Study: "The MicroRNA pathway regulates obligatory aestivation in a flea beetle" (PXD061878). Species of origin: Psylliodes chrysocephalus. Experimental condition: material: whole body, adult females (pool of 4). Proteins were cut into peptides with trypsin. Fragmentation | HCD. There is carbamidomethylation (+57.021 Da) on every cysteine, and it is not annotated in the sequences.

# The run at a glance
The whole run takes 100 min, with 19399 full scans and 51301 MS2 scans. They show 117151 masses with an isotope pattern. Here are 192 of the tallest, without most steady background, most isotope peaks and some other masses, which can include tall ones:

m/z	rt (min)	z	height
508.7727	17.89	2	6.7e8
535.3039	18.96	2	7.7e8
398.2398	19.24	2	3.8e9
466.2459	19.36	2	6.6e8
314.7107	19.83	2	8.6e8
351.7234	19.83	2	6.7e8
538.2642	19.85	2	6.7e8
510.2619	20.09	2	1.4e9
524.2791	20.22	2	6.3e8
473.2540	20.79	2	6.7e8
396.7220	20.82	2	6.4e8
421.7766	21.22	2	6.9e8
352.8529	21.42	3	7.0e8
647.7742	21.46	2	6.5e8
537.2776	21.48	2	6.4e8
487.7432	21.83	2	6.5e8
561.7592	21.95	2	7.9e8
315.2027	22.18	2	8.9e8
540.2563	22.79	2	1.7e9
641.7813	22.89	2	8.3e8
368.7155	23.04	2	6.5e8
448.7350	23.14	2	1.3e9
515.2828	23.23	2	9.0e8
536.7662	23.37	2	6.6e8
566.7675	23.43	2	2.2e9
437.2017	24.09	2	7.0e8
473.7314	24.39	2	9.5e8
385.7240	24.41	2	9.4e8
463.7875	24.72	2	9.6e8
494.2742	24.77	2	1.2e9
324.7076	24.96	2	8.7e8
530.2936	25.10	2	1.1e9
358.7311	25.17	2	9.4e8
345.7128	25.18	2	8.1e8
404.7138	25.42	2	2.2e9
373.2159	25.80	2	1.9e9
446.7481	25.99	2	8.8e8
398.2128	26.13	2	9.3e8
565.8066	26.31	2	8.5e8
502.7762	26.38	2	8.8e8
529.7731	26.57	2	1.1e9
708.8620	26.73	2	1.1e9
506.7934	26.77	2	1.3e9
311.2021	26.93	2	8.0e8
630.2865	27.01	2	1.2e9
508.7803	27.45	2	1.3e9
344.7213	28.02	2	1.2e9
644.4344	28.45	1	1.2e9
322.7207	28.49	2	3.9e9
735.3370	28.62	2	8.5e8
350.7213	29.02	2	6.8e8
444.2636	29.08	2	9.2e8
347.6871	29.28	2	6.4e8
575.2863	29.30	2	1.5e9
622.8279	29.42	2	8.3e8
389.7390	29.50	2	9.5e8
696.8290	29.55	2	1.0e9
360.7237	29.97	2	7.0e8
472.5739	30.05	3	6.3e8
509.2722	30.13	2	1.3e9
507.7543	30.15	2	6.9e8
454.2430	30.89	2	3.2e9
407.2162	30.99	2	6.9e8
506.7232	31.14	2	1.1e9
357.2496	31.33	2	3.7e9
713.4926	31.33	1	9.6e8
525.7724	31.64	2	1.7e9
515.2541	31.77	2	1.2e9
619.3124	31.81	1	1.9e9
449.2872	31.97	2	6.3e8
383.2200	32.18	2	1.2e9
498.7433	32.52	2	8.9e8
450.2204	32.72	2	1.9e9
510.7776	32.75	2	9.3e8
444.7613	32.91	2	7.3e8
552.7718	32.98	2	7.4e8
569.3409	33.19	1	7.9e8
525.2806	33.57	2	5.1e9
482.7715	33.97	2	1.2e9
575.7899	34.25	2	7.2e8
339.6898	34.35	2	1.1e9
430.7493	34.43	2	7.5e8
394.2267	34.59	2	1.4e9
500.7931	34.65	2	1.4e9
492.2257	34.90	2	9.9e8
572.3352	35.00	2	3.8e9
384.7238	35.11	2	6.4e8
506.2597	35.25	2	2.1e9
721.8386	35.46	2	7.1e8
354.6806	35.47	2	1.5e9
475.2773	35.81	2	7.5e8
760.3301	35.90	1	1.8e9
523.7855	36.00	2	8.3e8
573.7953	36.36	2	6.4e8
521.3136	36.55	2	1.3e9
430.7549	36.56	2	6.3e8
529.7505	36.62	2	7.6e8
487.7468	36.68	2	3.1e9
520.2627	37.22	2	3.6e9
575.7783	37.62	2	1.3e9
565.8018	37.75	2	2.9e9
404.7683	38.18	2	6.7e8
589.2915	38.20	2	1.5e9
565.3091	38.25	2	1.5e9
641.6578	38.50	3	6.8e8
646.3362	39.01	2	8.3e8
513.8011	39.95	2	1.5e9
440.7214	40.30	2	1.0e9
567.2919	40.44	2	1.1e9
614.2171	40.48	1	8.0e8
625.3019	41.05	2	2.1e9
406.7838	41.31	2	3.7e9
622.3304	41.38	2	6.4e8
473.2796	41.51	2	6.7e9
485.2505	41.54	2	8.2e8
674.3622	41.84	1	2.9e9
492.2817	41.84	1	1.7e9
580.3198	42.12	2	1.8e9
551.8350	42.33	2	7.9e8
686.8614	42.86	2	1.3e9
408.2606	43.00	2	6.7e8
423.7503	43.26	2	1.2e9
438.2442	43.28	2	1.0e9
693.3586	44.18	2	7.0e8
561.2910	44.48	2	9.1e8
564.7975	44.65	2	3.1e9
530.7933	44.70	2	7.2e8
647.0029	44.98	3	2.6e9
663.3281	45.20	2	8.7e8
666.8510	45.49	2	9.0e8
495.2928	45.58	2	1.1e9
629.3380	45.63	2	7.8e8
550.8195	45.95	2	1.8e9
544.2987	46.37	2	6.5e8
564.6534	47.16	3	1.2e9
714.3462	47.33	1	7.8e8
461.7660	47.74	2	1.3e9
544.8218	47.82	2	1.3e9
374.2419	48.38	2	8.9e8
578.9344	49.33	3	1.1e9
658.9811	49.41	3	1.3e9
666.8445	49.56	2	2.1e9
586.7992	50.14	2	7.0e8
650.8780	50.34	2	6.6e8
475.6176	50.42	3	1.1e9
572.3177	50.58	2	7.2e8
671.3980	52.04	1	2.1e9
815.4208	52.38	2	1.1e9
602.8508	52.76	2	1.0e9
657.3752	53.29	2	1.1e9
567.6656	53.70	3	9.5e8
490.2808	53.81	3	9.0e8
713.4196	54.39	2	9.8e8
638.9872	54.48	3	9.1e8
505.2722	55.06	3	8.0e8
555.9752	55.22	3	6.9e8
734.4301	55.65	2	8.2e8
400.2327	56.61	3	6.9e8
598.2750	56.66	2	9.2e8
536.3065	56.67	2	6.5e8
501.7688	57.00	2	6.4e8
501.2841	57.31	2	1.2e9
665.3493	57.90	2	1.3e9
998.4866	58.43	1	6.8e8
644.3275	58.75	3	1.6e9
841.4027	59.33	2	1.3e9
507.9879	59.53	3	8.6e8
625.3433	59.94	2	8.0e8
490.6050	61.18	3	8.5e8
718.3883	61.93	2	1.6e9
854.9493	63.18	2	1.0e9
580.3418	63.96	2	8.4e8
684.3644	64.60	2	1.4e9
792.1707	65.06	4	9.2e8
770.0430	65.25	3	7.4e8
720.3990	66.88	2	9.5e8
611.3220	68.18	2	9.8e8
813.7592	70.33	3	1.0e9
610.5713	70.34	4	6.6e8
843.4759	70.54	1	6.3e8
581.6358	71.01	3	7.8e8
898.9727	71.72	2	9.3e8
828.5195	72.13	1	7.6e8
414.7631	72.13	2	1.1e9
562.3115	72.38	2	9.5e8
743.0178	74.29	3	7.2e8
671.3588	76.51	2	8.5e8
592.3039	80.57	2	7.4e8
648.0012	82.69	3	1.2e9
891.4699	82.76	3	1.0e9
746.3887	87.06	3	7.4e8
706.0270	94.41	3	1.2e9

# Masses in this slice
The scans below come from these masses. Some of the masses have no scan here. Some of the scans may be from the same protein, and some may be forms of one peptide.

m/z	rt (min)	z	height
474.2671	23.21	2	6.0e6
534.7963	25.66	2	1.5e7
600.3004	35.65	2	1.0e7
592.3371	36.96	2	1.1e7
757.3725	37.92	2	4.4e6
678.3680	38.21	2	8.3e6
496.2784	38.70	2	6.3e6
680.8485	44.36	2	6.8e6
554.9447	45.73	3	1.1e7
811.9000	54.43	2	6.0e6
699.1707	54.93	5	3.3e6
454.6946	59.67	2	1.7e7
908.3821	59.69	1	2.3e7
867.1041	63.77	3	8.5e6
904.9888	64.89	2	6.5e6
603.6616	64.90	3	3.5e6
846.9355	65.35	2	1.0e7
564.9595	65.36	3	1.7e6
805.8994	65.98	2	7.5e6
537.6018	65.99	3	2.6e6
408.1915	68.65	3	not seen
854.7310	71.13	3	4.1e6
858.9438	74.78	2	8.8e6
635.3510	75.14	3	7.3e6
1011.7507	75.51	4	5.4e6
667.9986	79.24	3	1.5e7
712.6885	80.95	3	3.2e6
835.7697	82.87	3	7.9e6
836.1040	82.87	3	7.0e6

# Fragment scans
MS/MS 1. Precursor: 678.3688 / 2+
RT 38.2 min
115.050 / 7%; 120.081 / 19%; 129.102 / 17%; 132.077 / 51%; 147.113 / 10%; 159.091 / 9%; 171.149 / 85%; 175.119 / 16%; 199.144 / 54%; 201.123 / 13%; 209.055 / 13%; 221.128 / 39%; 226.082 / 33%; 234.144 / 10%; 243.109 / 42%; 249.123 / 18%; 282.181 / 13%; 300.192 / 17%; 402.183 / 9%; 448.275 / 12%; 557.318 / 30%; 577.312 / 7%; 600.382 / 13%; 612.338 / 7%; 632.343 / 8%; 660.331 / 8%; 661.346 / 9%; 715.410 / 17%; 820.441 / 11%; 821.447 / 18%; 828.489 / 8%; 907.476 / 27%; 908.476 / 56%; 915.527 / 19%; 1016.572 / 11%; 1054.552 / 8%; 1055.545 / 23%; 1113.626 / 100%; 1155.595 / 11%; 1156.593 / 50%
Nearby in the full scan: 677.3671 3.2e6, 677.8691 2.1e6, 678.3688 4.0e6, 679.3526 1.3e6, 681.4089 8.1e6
Best hit: NQPTSIDLNVVR
Estimated probability: 0.99
Protein: RHD domain-containing protein (PSYICH_LOCUS1164, A0A9P0CCG8)
Labelled peaks: 175.119 y1 | 600.382 y5 | 715.410 y6 | 828.489 y7 | 915.527 y8 | 1016.572 y9 | 1113.626 y10 | 557.318 y10++ | 243.109 b2 | 612.338 y11-H2O++ | 226.082 b2-NH3
Probably co-isolated: VVTFSGSVETLSK (2+), giving 147.113 y1 | 199.144 b2 | 234.144 y2 | 300.192 b3 | 448.275 y4 | 820.441 y8 | 907.476 y9 | 1155.595 y11

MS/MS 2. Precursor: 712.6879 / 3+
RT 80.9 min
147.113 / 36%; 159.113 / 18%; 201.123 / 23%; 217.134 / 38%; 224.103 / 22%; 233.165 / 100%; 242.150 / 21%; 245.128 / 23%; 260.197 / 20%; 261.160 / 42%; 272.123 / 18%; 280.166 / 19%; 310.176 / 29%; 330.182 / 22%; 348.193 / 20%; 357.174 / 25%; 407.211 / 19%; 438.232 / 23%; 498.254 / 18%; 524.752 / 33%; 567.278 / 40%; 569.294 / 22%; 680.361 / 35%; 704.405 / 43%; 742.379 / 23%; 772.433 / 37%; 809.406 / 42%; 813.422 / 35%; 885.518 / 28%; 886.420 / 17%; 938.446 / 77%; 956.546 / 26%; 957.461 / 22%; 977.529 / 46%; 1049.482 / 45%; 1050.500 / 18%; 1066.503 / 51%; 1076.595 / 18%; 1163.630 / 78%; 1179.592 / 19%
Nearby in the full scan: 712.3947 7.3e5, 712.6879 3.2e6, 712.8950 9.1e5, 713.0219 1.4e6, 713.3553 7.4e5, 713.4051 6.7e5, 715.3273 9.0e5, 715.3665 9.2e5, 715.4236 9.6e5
Best hit: GSPFPTVAEAIQEELEQYK
Estimated probability: 0.99
Protein: Protein sly1 homolog (PSYICH_LOCUS4762, A0A9P0CQA4)
Labelled peaks: 147.113 y1 | 310.176 y2 | 438.232 y3 | 567.278 y4 | 680.361 y5 | 809.406 y6 | 938.446 y7 | 1066.503 y8 | 1179.592 y9 | 886.420 b9 | 957.461 b10 | 1049.482 y8-NH3 | 524.752 y8-H2O++ | 224.103 b3-H2O | 272.123 AEA internal | 498.254 PTVAE internal | 569.294 PTVAEA internal
Probably co-isolated: LFSVNDFDLLLK (2+), giving 260.197 y2 | 261.160 b2 | 348.193 b3 | 977.529 y8 | 1076.595 y9 | 1163.630 y10

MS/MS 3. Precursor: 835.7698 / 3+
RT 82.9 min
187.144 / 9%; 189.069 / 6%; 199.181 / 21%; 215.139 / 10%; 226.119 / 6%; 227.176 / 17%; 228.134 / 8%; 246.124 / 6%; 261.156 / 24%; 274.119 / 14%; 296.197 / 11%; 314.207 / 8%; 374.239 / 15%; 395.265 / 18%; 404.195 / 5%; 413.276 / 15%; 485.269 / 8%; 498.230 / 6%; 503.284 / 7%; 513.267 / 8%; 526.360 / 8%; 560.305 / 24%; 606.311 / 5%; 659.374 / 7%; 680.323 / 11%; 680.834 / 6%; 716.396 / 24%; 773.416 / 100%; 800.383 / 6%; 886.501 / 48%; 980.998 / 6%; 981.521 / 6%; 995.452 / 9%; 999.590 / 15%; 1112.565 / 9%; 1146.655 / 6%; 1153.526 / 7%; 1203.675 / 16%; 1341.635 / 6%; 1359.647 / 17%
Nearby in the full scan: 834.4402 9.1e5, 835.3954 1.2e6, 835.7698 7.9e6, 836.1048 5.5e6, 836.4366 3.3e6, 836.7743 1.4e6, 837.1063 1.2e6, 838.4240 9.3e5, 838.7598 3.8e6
Best hit: LISVIGDEDTCVGFLLGGVGEINK
Estimated probability: 0.99
Protein: V-type proton ATPase subunit F (PSYICH_LOCUS2141, A0A9P0G843)
Labelled peaks: 261.156 y2 | 374.239 y3 | 503.284 y4 | 560.305 y5 | 659.374 y6 | 716.396 y7 | 773.416 y8 | 886.501 y9 | 999.590 y10 | 1146.655 y11 | 1203.675 y12 | 227.176 b2 | 314.207 b3 | 413.276 b4 | 526.360 b5 | 1359.647 b13 | 485.269 y4-H2O | 296.197 b3-H2O | 395.265 b4-H2O | 1341.635 b13-H2O | 199.181 a2 | 228.134 IN internal

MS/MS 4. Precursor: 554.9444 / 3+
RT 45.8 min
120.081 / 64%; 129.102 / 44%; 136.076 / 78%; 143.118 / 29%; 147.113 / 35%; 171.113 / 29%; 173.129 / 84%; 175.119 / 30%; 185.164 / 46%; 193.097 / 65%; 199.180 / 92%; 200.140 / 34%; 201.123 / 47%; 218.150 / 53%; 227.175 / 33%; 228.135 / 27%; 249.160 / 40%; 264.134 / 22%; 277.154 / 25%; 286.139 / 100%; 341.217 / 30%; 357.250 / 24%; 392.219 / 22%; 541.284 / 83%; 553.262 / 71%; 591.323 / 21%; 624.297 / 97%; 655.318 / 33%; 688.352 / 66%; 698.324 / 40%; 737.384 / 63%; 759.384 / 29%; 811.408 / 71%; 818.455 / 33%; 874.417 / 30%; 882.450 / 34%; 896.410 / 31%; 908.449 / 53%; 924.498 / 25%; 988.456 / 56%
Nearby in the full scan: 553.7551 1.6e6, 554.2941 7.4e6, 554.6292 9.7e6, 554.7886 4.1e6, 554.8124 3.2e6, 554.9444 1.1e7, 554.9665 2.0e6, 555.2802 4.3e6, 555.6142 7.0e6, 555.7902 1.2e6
Best hit: LGDLYINDAFGTAHR
Estimated probability: 0.99
Protein: Phosphoglycerate kinase (PSYICH_LOCUS6511, A0A9P0CTV7)
Labelled peaks: 175.119 y1 | 541.284 y5 | 688.352 y6 | 759.384 y7 | 874.417 y8 | 988.456 y9 | 171.113 b2 | 286.139 b3 | 624.297 y11-NH3++ | 143.118 a2 | 120.081 Imm-F | 136.076 Imm-Y

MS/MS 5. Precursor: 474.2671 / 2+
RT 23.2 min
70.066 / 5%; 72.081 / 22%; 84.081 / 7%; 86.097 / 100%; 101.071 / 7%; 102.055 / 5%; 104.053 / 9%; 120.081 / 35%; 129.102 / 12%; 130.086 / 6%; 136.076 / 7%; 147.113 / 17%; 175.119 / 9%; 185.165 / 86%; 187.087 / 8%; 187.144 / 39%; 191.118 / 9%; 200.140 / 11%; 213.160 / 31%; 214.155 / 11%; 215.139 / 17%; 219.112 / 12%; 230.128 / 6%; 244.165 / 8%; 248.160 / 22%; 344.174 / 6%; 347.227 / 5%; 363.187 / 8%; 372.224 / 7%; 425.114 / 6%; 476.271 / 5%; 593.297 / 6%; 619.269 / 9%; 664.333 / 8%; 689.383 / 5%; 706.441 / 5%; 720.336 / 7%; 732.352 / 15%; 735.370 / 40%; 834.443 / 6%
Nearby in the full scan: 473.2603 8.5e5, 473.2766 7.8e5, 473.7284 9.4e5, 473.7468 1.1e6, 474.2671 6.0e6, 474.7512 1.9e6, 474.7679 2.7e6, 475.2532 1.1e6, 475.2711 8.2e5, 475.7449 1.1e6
Best hit: IVAAMDTVK
Estimated probability: 0.98
Protein: Phosphoglycerate kinase (PSYICH_LOCUS6511, A0A9P0CTV7)
Labelled peaks: 147.113 y1 | 347.227 y3 | 593.297 y5 | 664.333 y6 | 735.370 y7 | 834.443 y8 | 213.160 b2 | 129.102 y1-H2O | 130.086 y1-NH3 | 185.165 a2 | 72.081 Imm-V | 84.081 Imm-K-NH3 | 86.097 Imm-L/I | 104.053 Imm-M

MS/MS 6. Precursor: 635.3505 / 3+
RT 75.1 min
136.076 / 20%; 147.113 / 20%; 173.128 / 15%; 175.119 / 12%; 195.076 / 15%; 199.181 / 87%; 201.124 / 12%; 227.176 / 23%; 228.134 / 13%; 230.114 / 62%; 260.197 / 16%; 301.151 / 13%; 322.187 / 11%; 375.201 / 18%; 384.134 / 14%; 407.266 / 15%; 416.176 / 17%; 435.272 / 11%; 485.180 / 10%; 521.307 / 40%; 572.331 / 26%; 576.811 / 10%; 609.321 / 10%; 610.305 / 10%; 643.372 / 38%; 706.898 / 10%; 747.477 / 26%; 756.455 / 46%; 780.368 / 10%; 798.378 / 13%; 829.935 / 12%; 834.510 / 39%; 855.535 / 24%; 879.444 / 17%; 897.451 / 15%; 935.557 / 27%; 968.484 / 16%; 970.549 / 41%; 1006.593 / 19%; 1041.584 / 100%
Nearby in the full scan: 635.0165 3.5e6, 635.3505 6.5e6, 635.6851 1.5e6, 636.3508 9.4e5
Best hit: LIDMHTSVATSLLNFIK as its M+1 isotope
Estimated probability: 0.99
Protein: Protein sly1 homolog (PSYICH_LOCUS4762, A0A9P0CQA4)
Labelled peaks: 147.113 y1 | 260.197 y2 | 407.266 y3 | 521.307 y4 | 747.477 y6 | 834.510 y7 | 935.557 y8 | 1006.593 y9 | 227.176 b2 | 610.305 b5 | 798.378 b7 | 897.451 b8 | 968.484 b9 | 706.898 y13-H2O++ | 829.935 y15-H2O++ | 780.368 b7-H2O | 879.444 b8-H2O | 199.181 a2 | 173.128 SL-CO internal | 201.124 SL internal | 228.134 LN internal | 375.201 LNF internal | 384.134 DMH internal | 485.180 DMHT internal

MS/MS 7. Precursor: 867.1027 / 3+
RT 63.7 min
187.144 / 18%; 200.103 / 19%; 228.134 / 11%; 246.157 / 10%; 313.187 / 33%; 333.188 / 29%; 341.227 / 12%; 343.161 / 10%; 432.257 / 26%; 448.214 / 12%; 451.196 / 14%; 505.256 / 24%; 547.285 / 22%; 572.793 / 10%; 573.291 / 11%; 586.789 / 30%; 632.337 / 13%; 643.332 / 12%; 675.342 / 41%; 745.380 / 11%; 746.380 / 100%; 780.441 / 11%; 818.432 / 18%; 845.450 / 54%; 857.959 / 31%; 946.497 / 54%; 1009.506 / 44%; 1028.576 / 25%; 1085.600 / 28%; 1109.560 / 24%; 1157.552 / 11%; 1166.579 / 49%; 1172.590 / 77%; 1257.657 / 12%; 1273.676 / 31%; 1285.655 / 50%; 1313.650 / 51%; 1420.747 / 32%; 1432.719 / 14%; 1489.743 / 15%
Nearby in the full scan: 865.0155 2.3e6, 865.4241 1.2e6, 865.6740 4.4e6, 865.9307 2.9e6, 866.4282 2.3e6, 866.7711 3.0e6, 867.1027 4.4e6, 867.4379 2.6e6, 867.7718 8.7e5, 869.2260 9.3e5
Best hit: AIRPDQVNDYIFGYTVAQDVSAR as its M+1 isotope
Estimated probability: 0.99
Protein: Fumarylacetoacetase-like C-terminal domain-containing protein (PSYICH_LOCUS14437, A0A9P0DC59)
Labelled peaks: 246.157 y2 | 333.188 y3 | 432.257 y4 | 547.285 y5 | 675.342 y6 | 746.380 y7 | 845.450 y8 | 946.497 y9 | 1109.560 y10 | 1166.579 y11 | 1313.650 y12 | 341.227 b3 | 780.441 b7 | 1009.506 b9 | 505.256 b9++ | 586.789 b10++ | 1285.655 b11 | 643.332 b11++ | 1432.719 b12 | 1489.743 b13 | 745.380 b13++ | 1257.657 a11 | 200.103 AQ internal | 228.134 QV internal | 343.161 DQV internal

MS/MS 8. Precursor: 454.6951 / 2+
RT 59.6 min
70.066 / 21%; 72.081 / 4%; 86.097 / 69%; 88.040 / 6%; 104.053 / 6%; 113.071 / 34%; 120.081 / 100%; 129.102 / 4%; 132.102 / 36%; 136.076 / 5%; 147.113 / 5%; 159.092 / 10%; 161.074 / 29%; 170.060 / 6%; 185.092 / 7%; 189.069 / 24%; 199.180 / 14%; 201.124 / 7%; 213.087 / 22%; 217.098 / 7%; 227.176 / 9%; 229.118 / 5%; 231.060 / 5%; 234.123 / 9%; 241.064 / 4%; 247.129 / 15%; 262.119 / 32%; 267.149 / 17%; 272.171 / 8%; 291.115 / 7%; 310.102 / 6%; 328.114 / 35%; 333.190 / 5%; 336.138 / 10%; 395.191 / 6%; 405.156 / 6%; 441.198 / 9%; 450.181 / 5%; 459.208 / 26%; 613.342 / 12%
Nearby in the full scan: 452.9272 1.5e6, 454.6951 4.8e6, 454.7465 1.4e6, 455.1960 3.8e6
Best hit: GMFNPDDL
Estimated probability: 0.99
Protein: V-type proton ATPase subunit F (PSYICH_LOCUS2141, A0A9P0G843)
Labelled peaks: 132.102 y1 | 247.129 y2 | 459.208 y4 | 189.069 b2 | 336.138 b3 | 450.181 b4 | 229.118 y2-H2O | 441.198 y4-H2O | 161.074 a2 | 185.092 PD-CO internal | 213.087 PD internal | 231.060 DD internal | 234.123 FN-CO internal | 262.119 FN internal | 328.114 PDD internal | 70.066 Imm-P | 86.097 Imm-L/I | 88.040 Imm-D | 104.053 Imm-M | 120.081 Imm-F

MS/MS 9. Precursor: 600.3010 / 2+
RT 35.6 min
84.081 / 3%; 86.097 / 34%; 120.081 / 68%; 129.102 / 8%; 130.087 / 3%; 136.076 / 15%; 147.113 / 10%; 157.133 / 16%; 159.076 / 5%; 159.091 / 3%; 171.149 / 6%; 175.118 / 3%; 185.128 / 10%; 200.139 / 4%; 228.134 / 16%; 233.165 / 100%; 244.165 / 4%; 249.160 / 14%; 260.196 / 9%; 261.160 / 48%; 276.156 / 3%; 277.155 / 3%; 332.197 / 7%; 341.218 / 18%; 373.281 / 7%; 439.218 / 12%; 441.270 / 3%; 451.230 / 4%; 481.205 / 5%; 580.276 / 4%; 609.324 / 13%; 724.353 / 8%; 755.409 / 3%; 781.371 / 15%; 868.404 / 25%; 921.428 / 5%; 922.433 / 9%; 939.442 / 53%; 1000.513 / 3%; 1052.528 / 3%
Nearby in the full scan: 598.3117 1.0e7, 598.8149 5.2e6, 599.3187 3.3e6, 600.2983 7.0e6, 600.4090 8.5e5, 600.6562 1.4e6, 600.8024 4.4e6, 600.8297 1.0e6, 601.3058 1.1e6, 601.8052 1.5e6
Best hit: FLASGN(deam)GLYEK
Estimated probability: 0.99
Protein: Fumarylacetoacetase-like C-terminal domain-containing protein (PSYICH_LOCUS14437, A0A9P0DC59)
Labelled peaks: 147.113 y1 | 276.156 y2 | 439.218 y3 | 609.324 y5 | 724.353 y6 | 781.371 y7 | 868.404 y8 | 939.442 y9 | 1052.528 y10 | 261.160 b2 | 332.197 b3 | 129.102 y1-H2O | 130.087 y1-NH3 | 921.428 y9-H2O | 233.165 a2 | 157.133 LA-CO internal | 159.076 AS internal | 185.128 LA internal | 249.160 LY-CO internal | 277.155 LY internal | 84.081 Imm-K-NH3 | 86.097 Imm-L/I | 120.081 Imm-F | 136.076 Imm-Y

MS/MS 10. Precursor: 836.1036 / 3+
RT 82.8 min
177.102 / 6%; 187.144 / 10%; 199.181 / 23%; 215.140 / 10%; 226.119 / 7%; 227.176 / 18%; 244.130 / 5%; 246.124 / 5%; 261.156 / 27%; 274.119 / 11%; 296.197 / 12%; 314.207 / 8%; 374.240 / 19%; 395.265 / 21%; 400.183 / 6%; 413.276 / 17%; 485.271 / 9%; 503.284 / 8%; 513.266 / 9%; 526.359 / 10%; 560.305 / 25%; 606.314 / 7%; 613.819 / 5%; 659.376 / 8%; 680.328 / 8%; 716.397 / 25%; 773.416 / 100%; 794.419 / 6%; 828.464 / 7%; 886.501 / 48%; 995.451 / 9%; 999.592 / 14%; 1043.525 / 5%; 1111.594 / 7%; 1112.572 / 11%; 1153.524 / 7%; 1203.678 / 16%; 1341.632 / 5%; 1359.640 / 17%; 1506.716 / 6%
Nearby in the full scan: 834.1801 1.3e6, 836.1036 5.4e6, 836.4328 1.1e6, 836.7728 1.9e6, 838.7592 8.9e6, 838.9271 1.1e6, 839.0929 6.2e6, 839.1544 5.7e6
Best hit: LISVIGDEDTCVGFLLGGVGEINK as its M+1 isotope
Estimated probability: 0.99
Protein: V-type proton ATPase subunit F (PSYICH_LOCUS2141, A0A9P0G843)
Labelled peaks: 261.156 y2 | 374.240 y3 | 503.284 y4 | 560.305 y5 | 659.376 y6 | 716.397 y7 | 773.416 y8 | 886.501 y9 | 999.592 y10 | 1203.678 y12 | 227.176 b2 | 314.207 b3 | 413.276 b4 | 526.359 b5 | 1043.525 b10 | 1359.640 b13 | 1506.716 b14 | 244.130 y2-NH3 | 485.271 y4-H2O | 296.197 b3-H2O | 395.265 b4-H2O | 1341.632 b13-H2O | 199.181 a2

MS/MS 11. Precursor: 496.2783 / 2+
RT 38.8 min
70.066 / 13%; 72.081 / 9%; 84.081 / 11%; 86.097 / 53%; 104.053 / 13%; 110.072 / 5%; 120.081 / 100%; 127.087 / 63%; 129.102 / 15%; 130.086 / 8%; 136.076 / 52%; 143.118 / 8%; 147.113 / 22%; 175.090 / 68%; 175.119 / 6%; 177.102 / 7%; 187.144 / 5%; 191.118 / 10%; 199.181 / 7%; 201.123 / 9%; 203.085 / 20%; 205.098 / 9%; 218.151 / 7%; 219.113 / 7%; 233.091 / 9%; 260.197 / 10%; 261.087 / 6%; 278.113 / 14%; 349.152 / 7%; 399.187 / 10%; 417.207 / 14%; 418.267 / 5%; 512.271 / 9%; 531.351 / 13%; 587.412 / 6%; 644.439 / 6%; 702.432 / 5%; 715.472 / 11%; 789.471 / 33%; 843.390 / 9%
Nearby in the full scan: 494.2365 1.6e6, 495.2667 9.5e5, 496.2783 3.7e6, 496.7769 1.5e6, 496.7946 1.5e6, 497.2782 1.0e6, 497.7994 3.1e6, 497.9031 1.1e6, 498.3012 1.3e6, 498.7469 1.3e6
Best hit: AMSDLTIIK
Estimated probability: 0.99
Protein: RHD domain-containing protein (PSYICH_LOCUS1164, A0A9P0CCG8)
Labelled peaks: 147.113 y1 | 260.197 y2 | 587.412 y5 | 789.471 y7 | 203.085 b2 | 129.102 y1-H2O | 130.086 y1-NH3 | 175.090 a2 | 84.081 Imm-K-NH3 | 86.097 Imm-L/I | 104.053 Imm-M
Probably co-isolated: YNAILSLAK (2+), giving 218.151 y2 | 278.113 b2 | 349.152 b3 | 418.267 y4 | 531.351 y5 | 644.439 y6 | 715.472 y7

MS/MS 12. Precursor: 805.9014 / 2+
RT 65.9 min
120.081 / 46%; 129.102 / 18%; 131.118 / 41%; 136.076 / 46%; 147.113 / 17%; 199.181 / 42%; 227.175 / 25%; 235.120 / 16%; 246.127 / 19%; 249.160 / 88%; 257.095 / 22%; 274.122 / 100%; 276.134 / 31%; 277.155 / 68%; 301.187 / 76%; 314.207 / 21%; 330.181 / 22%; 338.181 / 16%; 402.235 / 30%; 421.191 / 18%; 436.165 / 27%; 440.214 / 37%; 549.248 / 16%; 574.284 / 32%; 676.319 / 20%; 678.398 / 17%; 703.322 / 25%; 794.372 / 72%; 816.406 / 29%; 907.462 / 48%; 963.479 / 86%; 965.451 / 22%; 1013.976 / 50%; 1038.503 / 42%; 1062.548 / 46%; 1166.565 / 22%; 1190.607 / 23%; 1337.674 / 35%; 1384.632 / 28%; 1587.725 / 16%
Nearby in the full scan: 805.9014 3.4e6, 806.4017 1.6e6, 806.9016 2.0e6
Best hit: LCFQVFLEGDTPGK
Estimated probability: 0.99
Protein: RHD domain-containing protein (PSYICH_LOCUS1164, A0A9P0CCG8)
Labelled peaks: 147.113 y1 | 301.187 y3 | 402.235 y4 | 574.284 y6 | 703.322 y7 | 816.406 y8 | 963.479 y9 | 1062.548 y10 | 1190.607 y11 | 1337.674 y12 | 274.122 b2 | 421.191 b3 | 549.248 b4 | 129.102 y1-H2O | 246.127 a2 | 276.134 FQ internal | 436.165 CFQ internal | 120.081 Imm-F

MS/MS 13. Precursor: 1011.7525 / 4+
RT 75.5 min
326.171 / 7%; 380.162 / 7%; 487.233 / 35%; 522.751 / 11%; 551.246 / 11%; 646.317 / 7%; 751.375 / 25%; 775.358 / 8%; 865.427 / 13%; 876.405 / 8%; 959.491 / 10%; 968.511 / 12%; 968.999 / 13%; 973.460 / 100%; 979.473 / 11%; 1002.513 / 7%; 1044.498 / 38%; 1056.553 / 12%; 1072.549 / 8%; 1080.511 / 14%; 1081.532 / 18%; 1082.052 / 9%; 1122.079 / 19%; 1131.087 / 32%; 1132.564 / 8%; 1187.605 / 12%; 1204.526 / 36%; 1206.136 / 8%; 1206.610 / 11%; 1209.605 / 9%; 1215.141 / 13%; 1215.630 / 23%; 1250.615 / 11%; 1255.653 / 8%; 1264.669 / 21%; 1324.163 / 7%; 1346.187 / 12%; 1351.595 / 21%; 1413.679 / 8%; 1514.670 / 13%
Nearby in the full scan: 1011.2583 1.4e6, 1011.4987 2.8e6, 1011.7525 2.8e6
Best hit: EQGVTLFVQLHSDRDPIPEVPAVYFCAPTEENLDR as its M+2 isotope
Estimated probability: 0.90
Protein: Protein sly1 homolog (PSYICH_LOCUS4762, A0A9P0CQA4)
Labelled peaks: 646.317 y5 | 775.358 y6 | 876.405 y7 | 973.460 y8 | 487.233 y8++ | 1044.498 y9 | 522.751 y9++ | 1204.526 y10 | 1351.595 y11 | 1514.670 y12 | 1002.513 b9 | 968.511 b17++ | 1081.532 b19++ | 1131.087 b20++ | 1215.141 b22++ | 1264.669 b23++ | 1346.187 b24++ | 959.491 b17-H2O++ | 1072.549 b19-H2O++ | 1122.079 b20-H2O++ | 1206.136 b22-H2O++ | 1206.610 b22-NH3++ | 1255.653 b23-H2O++ | 326.171 DPI internal

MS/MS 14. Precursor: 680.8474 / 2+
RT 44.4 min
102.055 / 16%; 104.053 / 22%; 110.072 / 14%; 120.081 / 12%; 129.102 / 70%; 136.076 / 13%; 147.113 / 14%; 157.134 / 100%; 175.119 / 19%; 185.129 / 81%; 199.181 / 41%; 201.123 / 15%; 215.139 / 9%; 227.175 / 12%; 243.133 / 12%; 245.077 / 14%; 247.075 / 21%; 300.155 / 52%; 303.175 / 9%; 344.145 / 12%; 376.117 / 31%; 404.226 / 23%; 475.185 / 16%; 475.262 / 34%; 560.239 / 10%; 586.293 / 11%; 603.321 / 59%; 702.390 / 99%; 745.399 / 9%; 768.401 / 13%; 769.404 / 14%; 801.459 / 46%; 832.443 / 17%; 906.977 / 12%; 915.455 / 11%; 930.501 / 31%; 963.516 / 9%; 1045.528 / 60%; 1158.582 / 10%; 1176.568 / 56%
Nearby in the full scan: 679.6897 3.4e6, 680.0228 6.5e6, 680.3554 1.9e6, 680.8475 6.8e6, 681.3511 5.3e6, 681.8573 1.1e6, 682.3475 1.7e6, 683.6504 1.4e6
Best hit: AIMDEVVQATQR
Estimated probability: 0.99
Protein: Phosphoglycerate kinase (PSYICH_LOCUS6511, A0A9P0CTV7)
Labelled peaks: 175.119 y1 | 303.175 y2 | 404.226 y3 | 475.262 y4 | 603.321 y5 | 702.390 y6 | 801.459 y7 | 930.501 y8 | 1045.528 y9 | 1176.568 y10 | 185.129 b2 | 560.239 b5 | 586.293 y5-NH3 | 157.134 a2 | 245.077 DE internal | 247.075 MD internal | 344.145 DEV internal | 376.117 MDE internal | 475.185 MDEV internal | 102.055 Imm-E | 104.053 Imm-M

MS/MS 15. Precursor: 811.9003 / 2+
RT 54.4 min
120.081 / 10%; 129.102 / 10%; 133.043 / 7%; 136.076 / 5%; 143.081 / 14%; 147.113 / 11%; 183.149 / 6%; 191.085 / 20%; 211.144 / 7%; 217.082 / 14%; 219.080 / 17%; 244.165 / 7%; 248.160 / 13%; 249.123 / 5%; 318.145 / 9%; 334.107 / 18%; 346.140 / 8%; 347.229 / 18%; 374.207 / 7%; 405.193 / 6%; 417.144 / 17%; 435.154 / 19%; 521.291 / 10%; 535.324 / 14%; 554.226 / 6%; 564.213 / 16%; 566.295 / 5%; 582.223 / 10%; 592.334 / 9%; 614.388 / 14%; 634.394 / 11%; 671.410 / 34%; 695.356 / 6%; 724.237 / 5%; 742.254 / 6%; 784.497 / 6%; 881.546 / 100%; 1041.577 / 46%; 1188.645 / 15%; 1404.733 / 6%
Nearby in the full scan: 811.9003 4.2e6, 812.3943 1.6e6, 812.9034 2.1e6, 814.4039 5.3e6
Best hit: SMDTFCPLGPAVVTK
Estimated probability: 0.99
Protein: Fumarylacetoacetase-like C-terminal domain-containing protein (PSYICH_LOCUS14437, A0A9P0DC59)
Labelled peaks: 147.113 y1 | 248.160 y2 | 347.229 y3 | 614.388 y6 | 671.410 y7 | 784.497 y8 | 881.546 y9 | 1041.577 y10 | 521.291 y10++ | 1188.645 y11 | 219.080 b2 | 334.107 b3 | 435.154 b4 | 582.223 b5 | 742.254 b6 | 129.102 y1-H2O | 417.144 b4-H2O | 564.213 b5-H2O | 724.237 b6-H2O | 191.085 a2 | 554.226 a5 | 183.149 PL-CO internal | 211.144 PL internal | 217.082 DT internal | 249.123 TF internal | 535.324 PLGPAV internal | 120.081 Imm-F | 133.043 Imm-C(cam)

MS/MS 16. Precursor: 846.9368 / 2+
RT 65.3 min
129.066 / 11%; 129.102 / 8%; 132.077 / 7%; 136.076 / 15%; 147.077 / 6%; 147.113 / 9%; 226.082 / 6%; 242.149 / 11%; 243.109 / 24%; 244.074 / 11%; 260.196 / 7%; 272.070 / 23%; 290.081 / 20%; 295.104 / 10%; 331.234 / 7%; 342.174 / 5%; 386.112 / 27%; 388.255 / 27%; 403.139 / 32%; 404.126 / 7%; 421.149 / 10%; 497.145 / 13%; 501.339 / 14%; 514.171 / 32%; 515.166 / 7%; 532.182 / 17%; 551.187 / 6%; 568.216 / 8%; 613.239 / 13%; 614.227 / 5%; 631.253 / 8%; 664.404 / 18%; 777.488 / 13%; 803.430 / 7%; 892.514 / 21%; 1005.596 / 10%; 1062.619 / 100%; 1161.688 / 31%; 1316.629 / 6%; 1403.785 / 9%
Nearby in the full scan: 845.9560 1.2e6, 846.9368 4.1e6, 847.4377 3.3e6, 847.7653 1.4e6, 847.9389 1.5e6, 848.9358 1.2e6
Best hit: ECNQVGLDIYLGAIK
Estimated probability: 0.99
Protein: Glutathione S-transferase (PSYICH_LOCUS3508, A0A9P0CEJ0)
Labelled peaks: 147.113 y1 | 260.196 y2 | 331.234 y3 | 388.255 y4 | 501.339 y5 | 664.404 y6 | 777.488 y7 | 892.514 y8 | 1005.596 y9 | 1062.619 y10 | 1161.688 y11 | 1403.785 y13 | 290.081 b2 | 404.126 b3 | 532.182 b4 | 631.253 b5 | 129.102 y1-H2O | 272.070 b2-H2O | 386.112 b3-H2O | 514.171 b4-H2O | 613.239 b5-H2O | 614.227 b5-NH3 | 129.066 GA internal | 242.149 LGA internal | 243.109 NQ internal | 342.174 NQV internal | 403.139 CNQ internal | 136.076 Imm-Y

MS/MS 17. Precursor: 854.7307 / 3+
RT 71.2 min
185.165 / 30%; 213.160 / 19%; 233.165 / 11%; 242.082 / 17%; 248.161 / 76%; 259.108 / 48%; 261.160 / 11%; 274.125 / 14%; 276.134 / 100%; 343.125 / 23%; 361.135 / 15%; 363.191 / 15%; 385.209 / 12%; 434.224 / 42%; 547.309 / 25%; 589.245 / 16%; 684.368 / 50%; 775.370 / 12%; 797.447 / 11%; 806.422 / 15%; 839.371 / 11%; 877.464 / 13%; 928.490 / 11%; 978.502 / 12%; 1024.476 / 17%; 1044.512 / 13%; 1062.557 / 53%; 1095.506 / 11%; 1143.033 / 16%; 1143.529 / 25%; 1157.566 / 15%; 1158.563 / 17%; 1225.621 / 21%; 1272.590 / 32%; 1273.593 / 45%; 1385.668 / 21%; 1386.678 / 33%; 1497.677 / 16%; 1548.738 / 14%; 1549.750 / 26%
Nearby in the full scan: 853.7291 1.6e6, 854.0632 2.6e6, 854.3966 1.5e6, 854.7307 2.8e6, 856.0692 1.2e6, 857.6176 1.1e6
Best hit: no peptide assigned
A peptide near this m/z would explain some peaks: FQSGSELDFYIDNDMIHIADTK (3+), giving 248.161 y2 | 276.134 b2 | 363.191 y3 | 434.224 y4 | 547.309 y5 | 684.368 y6 | 797.447 y7 | 928.490 y8 | 1157.566 y10 | 1272.590 y11 | 1385.668 y12 | 1548.738 y13

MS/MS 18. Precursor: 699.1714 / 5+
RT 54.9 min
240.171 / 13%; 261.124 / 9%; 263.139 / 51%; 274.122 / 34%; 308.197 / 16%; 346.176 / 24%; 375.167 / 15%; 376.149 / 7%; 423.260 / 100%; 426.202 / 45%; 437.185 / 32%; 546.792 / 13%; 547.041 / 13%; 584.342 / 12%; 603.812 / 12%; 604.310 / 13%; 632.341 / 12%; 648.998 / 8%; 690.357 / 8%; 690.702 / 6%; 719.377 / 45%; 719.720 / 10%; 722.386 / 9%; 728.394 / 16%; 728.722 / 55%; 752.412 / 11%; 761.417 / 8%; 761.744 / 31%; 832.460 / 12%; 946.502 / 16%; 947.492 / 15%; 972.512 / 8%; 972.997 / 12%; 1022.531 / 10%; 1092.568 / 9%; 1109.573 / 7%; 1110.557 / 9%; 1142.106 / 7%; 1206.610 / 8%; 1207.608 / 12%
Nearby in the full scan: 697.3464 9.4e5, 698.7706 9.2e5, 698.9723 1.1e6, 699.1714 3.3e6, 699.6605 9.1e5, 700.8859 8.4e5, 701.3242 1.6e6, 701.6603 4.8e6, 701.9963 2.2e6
Best hit: no reliable match

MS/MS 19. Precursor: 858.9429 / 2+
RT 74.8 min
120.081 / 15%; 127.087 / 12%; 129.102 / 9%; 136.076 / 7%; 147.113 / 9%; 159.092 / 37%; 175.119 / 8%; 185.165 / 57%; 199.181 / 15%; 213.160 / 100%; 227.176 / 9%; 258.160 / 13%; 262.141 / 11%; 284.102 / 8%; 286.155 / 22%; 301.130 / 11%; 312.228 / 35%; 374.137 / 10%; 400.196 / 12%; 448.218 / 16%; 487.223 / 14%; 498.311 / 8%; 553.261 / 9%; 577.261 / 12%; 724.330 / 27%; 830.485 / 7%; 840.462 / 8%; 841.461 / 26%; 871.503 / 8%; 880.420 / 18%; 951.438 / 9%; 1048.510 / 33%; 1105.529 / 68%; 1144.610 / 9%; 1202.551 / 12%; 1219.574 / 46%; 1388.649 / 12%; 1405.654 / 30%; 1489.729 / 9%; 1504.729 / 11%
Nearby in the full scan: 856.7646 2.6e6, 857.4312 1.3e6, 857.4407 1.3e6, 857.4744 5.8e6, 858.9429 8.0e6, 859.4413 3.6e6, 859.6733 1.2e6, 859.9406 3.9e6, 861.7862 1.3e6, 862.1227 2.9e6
Best hit: VIVWNGPAGVFEWDK
Estimated probability: 0.99
Protein: Phosphoglycerate kinase (PSYICH_LOCUS6511, A0A9P0CTV7)
Labelled peaks: 147.113 y1 | 262.141 y2 | 448.218 y3 | 577.261 y4 | 724.330 y5 | 880.420 y7 | 1048.510 y9 | 1105.529 y10 | 1219.574 y11 | 1405.654 y12 | 1504.729 y13 | 213.160 b2 | 312.228 b3 | 498.311 b4 | 129.102 y1-H2O | 1202.551 y11-NH3 | 185.165 a2 | 258.160 VW-CO internal | 286.155 VW internal | 301.130 WN internal | 400.196 VWN internal | 120.081 Imm-F | 159.092 Imm-W

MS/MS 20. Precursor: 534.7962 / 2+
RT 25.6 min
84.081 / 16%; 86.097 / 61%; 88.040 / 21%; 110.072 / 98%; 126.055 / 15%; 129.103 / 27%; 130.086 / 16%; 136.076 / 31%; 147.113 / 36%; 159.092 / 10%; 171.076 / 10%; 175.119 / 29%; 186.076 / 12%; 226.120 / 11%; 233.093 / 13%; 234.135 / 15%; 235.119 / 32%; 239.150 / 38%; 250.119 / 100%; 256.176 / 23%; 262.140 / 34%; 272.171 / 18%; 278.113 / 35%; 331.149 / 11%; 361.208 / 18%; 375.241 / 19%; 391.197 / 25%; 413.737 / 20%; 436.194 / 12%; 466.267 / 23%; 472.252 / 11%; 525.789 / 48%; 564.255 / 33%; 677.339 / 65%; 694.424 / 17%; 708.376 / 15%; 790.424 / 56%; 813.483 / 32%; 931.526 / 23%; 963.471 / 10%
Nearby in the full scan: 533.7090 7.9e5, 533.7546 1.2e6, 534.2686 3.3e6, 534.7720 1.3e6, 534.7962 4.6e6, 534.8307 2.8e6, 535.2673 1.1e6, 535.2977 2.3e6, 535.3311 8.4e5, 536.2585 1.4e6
Best hit: HPNFLVVDK
Estimated probability: 0.99
Protein: V-type proton ATPase subunit F (PSYICH_LOCUS2141, A0A9P0G843)
Labelled peaks: 147.113 y1 | 262.140 y2 | 361.208 y3 | 931.526 y8 | 466.267 y8++ | 235.119 b2 | 708.376 b6 | 129.103 y1-H2O | 130.086 y1-NH3 | 331.149 b3-H2O | 790.424 b7-NH3 | 525.789 prec-H2O++ | 84.081 Imm-K-NH3 | 86.097 Imm-L/I | 88.040 Imm-D | 110.072 Imm-H

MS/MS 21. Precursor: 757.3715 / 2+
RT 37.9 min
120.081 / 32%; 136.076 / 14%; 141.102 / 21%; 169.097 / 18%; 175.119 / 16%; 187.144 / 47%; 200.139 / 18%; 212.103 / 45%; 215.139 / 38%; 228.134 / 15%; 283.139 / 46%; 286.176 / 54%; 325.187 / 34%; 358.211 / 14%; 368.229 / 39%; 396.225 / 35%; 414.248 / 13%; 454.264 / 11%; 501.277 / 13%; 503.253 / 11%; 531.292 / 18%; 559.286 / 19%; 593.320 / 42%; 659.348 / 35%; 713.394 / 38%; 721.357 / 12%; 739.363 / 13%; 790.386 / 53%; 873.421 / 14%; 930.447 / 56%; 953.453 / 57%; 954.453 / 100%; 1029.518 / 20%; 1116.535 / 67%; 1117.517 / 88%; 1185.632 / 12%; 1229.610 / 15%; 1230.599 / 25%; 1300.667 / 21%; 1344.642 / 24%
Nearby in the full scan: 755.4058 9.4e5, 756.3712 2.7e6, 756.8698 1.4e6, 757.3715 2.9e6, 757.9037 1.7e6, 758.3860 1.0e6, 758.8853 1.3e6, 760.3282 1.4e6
Best hit: APNLYYMSASPAAR as its M+2 isotope
Estimated probability: 0.99
Protein: Glutathione S-transferase (PSYICH_LOCUS3508, A0A9P0CEJ0)
Labelled peaks: 175.119 y1 | 414.248 y4 | 501.277 y5 | 659.348 y7 | 790.386 y8 | 953.453 y9 | 1116.535 y10 | 1229.610 y11 | 169.097 b2 | 283.139 b3 | 396.225 b4 | 559.286 b5 | 141.102 a2 | 368.229 a4 | 531.292 a5 | 325.187 PNL internal | 136.076 Imm-Y | 954.453 y9 isotope

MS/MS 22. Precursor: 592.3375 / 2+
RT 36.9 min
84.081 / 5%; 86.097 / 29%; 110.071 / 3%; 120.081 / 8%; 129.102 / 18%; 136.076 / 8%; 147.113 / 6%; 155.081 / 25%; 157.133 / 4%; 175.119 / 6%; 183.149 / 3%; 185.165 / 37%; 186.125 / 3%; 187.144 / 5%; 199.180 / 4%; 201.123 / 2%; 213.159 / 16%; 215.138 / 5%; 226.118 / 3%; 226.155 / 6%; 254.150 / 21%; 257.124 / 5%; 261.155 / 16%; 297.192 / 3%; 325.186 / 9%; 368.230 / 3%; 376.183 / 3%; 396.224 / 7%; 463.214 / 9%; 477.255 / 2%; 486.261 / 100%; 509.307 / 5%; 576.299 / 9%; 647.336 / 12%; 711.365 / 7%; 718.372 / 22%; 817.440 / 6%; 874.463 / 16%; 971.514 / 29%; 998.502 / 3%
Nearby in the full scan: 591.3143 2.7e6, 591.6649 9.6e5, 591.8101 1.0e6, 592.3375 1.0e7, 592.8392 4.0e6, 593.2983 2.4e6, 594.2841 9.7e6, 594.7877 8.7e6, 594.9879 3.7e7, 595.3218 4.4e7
Best hit: VLPGVAALSDNK
Estimated probability: 0.99
Protein: Phosphoglycerate kinase (PSYICH_LOCUS6511, A0A9P0CTV7)
Labelled peaks: 147.113 y1 | 261.155 y2 | 376.183 y3 | 463.214 y4 | 576.299 y5 | 647.336 y6 | 718.372 y7 | 817.440 y8 | 874.463 y9 | 971.514 y10 | 486.261 y10++ | 213.159 b2 | 129.102 y1-H2O | 477.255 y10-H2O++ | 185.165 a2 | 155.081 PG internal | 201.123 LS internal | 254.150 PGV internal | 325.186 PGVA internal | 396.224 PGVAA internal | 509.307 PGVAAL internal | 84.081 Imm-K-NH3 | 86.097 Imm-L/I

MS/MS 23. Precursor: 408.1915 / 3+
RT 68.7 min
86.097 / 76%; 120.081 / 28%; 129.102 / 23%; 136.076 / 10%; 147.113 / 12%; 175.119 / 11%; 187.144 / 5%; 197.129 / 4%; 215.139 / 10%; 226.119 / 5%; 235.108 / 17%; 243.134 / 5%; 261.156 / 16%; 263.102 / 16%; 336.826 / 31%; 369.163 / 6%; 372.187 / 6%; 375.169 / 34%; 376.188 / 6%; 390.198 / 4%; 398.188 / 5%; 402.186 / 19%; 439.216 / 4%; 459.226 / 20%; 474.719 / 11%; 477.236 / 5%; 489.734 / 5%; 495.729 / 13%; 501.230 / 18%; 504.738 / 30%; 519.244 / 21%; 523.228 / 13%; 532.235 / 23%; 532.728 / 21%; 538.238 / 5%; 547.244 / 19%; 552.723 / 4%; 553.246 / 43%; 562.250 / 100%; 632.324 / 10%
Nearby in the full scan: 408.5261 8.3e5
Best hit: KDSEGLTDDNK as its M+1 isotope
Estimated probability: 0.45
Protein: Dual E2 ubiquitin-conjugating enzyme/E3 ubiquitin-protein ligase BIRC6 (PSYICH_LOCUS11699, A0A9P0D6N9), if the peptide is right
Labelled peaks: 147.113 y1 | 261.156 y2 | 376.188 y3 | 489.734 y9++ | 547.244 y10++ | 538.238 b10++ | 129.102 y1-H2O | 226.119 b2-H2O | 402.186 prec-NH3+++ | 86.097 Imm-L/I

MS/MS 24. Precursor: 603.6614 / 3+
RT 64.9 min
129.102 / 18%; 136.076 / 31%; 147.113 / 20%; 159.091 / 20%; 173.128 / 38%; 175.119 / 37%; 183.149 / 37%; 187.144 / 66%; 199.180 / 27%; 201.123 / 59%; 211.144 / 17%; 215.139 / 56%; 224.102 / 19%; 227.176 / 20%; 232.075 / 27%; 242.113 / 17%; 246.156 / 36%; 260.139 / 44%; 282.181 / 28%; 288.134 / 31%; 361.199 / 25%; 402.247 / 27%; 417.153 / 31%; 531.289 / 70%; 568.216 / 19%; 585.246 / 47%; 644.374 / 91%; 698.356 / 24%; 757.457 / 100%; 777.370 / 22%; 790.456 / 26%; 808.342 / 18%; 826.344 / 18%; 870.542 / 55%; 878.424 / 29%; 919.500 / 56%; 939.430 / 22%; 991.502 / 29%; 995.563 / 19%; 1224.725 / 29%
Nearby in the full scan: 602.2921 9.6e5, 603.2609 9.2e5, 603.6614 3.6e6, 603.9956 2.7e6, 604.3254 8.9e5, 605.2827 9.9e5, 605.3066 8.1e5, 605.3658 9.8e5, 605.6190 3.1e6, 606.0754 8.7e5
Best hit: ACANPAPGSIILLENLR
Estimated probability: 0.99
Protein: Phosphoglycerate kinase (PSYICH_LOCUS6511, A0A9P0CTV7)
Labelled peaks: 175.119 y1 | 402.247 y3 | 531.289 y4 | 644.374 y5 | 757.457 y6 | 870.542 y7 | 1224.725 y11 | 232.075 b2 | 417.153 b4 | 585.246 b6 | 826.344 b9 | 939.430 b10 | 568.216 b6-NH3 | 808.342 b9-H2O | 173.128 SI-CO internal | 199.180 II-CO internal | 201.123 SI internal | 224.102 PGS-H2O internal | 227.176 II internal | 242.113 PGS internal

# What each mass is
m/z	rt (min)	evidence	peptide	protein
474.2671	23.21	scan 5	IVAAMDTVK	Phosphoglycerate kinase (A0A9P0CTV7)
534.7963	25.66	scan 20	HPNFLVVDK	V-type proton ATPase subunit F (A0A9P0G843)
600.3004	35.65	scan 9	FLASGN(deam)GLYEK	Fumarylacetoacetase-like C-terminal domain-containing protein (A0A9P0DC59)
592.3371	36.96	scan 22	VLPGVAALSDNK	Phosphoglycerate kinase (A0A9P0CTV7)
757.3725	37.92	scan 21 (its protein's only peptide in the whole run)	APNLYYMSASPAAR as its M+2 isotope	Glutathione S-transferase (A0A9P0CEJ0) (rests on one peptide)
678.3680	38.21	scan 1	NQPTSIDLNVVR	RHD domain-containing protein (A0A9P0CCG8)
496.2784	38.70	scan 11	AMSDLTIIK	RHD domain-containing protein (A0A9P0CCG8)
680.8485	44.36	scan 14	AIMDEVVQATQR	Phosphoglycerate kinase (A0A9P0CTV7)
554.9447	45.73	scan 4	LGDLYINDAFGTAHR	Phosphoglycerate kinase (A0A9P0CTV7)
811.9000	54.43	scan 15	SMDTFCPLGPAVVTK	Fumarylacetoacetase-like C-terminal domain-containing protein (A0A9P0DC59)
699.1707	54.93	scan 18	unlabelled	-
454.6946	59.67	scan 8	GMFNPDDL	V-type proton ATPase subunit F (A0A9P0G843)
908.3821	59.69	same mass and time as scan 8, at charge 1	GMFNPDDL	V-type proton ATPase subunit F (A0A9P0G843)
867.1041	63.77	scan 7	AIRPDQVNDYIFGYTVAQDVSAR as its M+1 isotope	Fumarylacetoacetase-like C-terminal domain-containing protein (A0A9P0DC59)
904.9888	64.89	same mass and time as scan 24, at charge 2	ACANPAPGSIILLENLR	Phosphoglycerate kinase (A0A9P0CTV7)
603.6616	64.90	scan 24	ACANPAPGSIILLENLR	Phosphoglycerate kinase (A0A9P0CTV7)
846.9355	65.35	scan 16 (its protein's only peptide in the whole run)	ECNQVGLDIYLGAIK	Glutathione S-transferase (A0A9P0CEJ0) (rests on one peptide)
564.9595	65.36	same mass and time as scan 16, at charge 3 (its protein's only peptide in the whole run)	ECNQVGLDIYLGAIK	Glutathione S-transferase (A0A9P0CEJ0) (rests on one peptide)
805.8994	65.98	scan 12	LCFQVFLEGDTPGK	RHD domain-containing protein (A0A9P0CCG8)
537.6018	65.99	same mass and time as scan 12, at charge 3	LCFQVFLEGDTPGK	RHD domain-containing protein (A0A9P0CCG8)
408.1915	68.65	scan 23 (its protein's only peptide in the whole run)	KDSEGLTDDNK as its M+1 isotope (only a guess)	Dual E2 ubiquitin-conjugating enzyme/E3 ubiquitin-protein ligase BIRC6 (A0A9P0D6N9), if the peptide is right (rests on one peptide)
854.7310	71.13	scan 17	unlabelled	-
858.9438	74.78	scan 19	VIVWNGPAGVFEWDK	Phosphoglycerate kinase (A0A9P0CTV7)
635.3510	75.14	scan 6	LIDMHTSVATSLLNFIK as its M+1 isotope	Protein sly1 homolog (A0A9P0CQA4)
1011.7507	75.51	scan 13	EQGVTLFVQLHSDRDPIPEVPAVYFCAPTEENLDR as its M+2 isotope	Protein sly1 homolog (A0A9P0CQA4)
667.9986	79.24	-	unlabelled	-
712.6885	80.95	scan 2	GSPFPTVAEAIQEELEQYK	Protein sly1 homolog (A0A9P0CQA4)
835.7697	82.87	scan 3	LISVIGDEDTCVGFLLGGVGEINK	V-type proton ATPase subunit F (A0A9P0G843)
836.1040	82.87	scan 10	LISVIGDEDTCVGFLLGGVGEINK as its M+1 isotope	V-type proton ATPase subunit F (A0A9P0G843)

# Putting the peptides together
- Scans 1, 11 and 12: 3 peptides of RHD domain-containing protein (PSYICH_LOCUS1164, A0A9P0CCG8). These scans cover residues 223-248 and 266-274 of its 537 residues.
- Scans 2, 6 and 13: 3 peptides of Protein sly1 homolog (PSYICH_LOCUS4762, A0A9P0CQA4). These scans cover residues 56-90, 312-330 and 379-395 of its 628 residues.
- Scans 3, 8, 10 and 20: 3 peptides of V-type proton ATPase subunit F (PSYICH_LOCUS2141, A0A9P0G843). These scans cover residues 11-34, 37-45 and 115-122 of its 122 residues.
- Scans 4, 5, 14, 19, 22 and 24: 6 peptides of Phosphoglycerate kinase (PSYICH_LOCUS6511, A0A9P0CTV7). These scans cover residues 39-47, 105-121, 155-169, 331-345, 352-363 and 405-416 of its 416 residues.
- Scans 7, 9 and 15: 3 peptides of Fumarylacetoacetase-like C-terminal domain-containing protein (PSYICH_LOCUS14437, A0A9P0DC59). These scans cover residues 75-85, 178-200 and 216-230 of its 319 residues.
- Scans 16 and 21: 2 peptides of Glutathione S-transferase (PSYICH_LOCUS3508, A0A9P0CEJ0). These scans cover residues 2-15 and 199-213 of its 218 residues.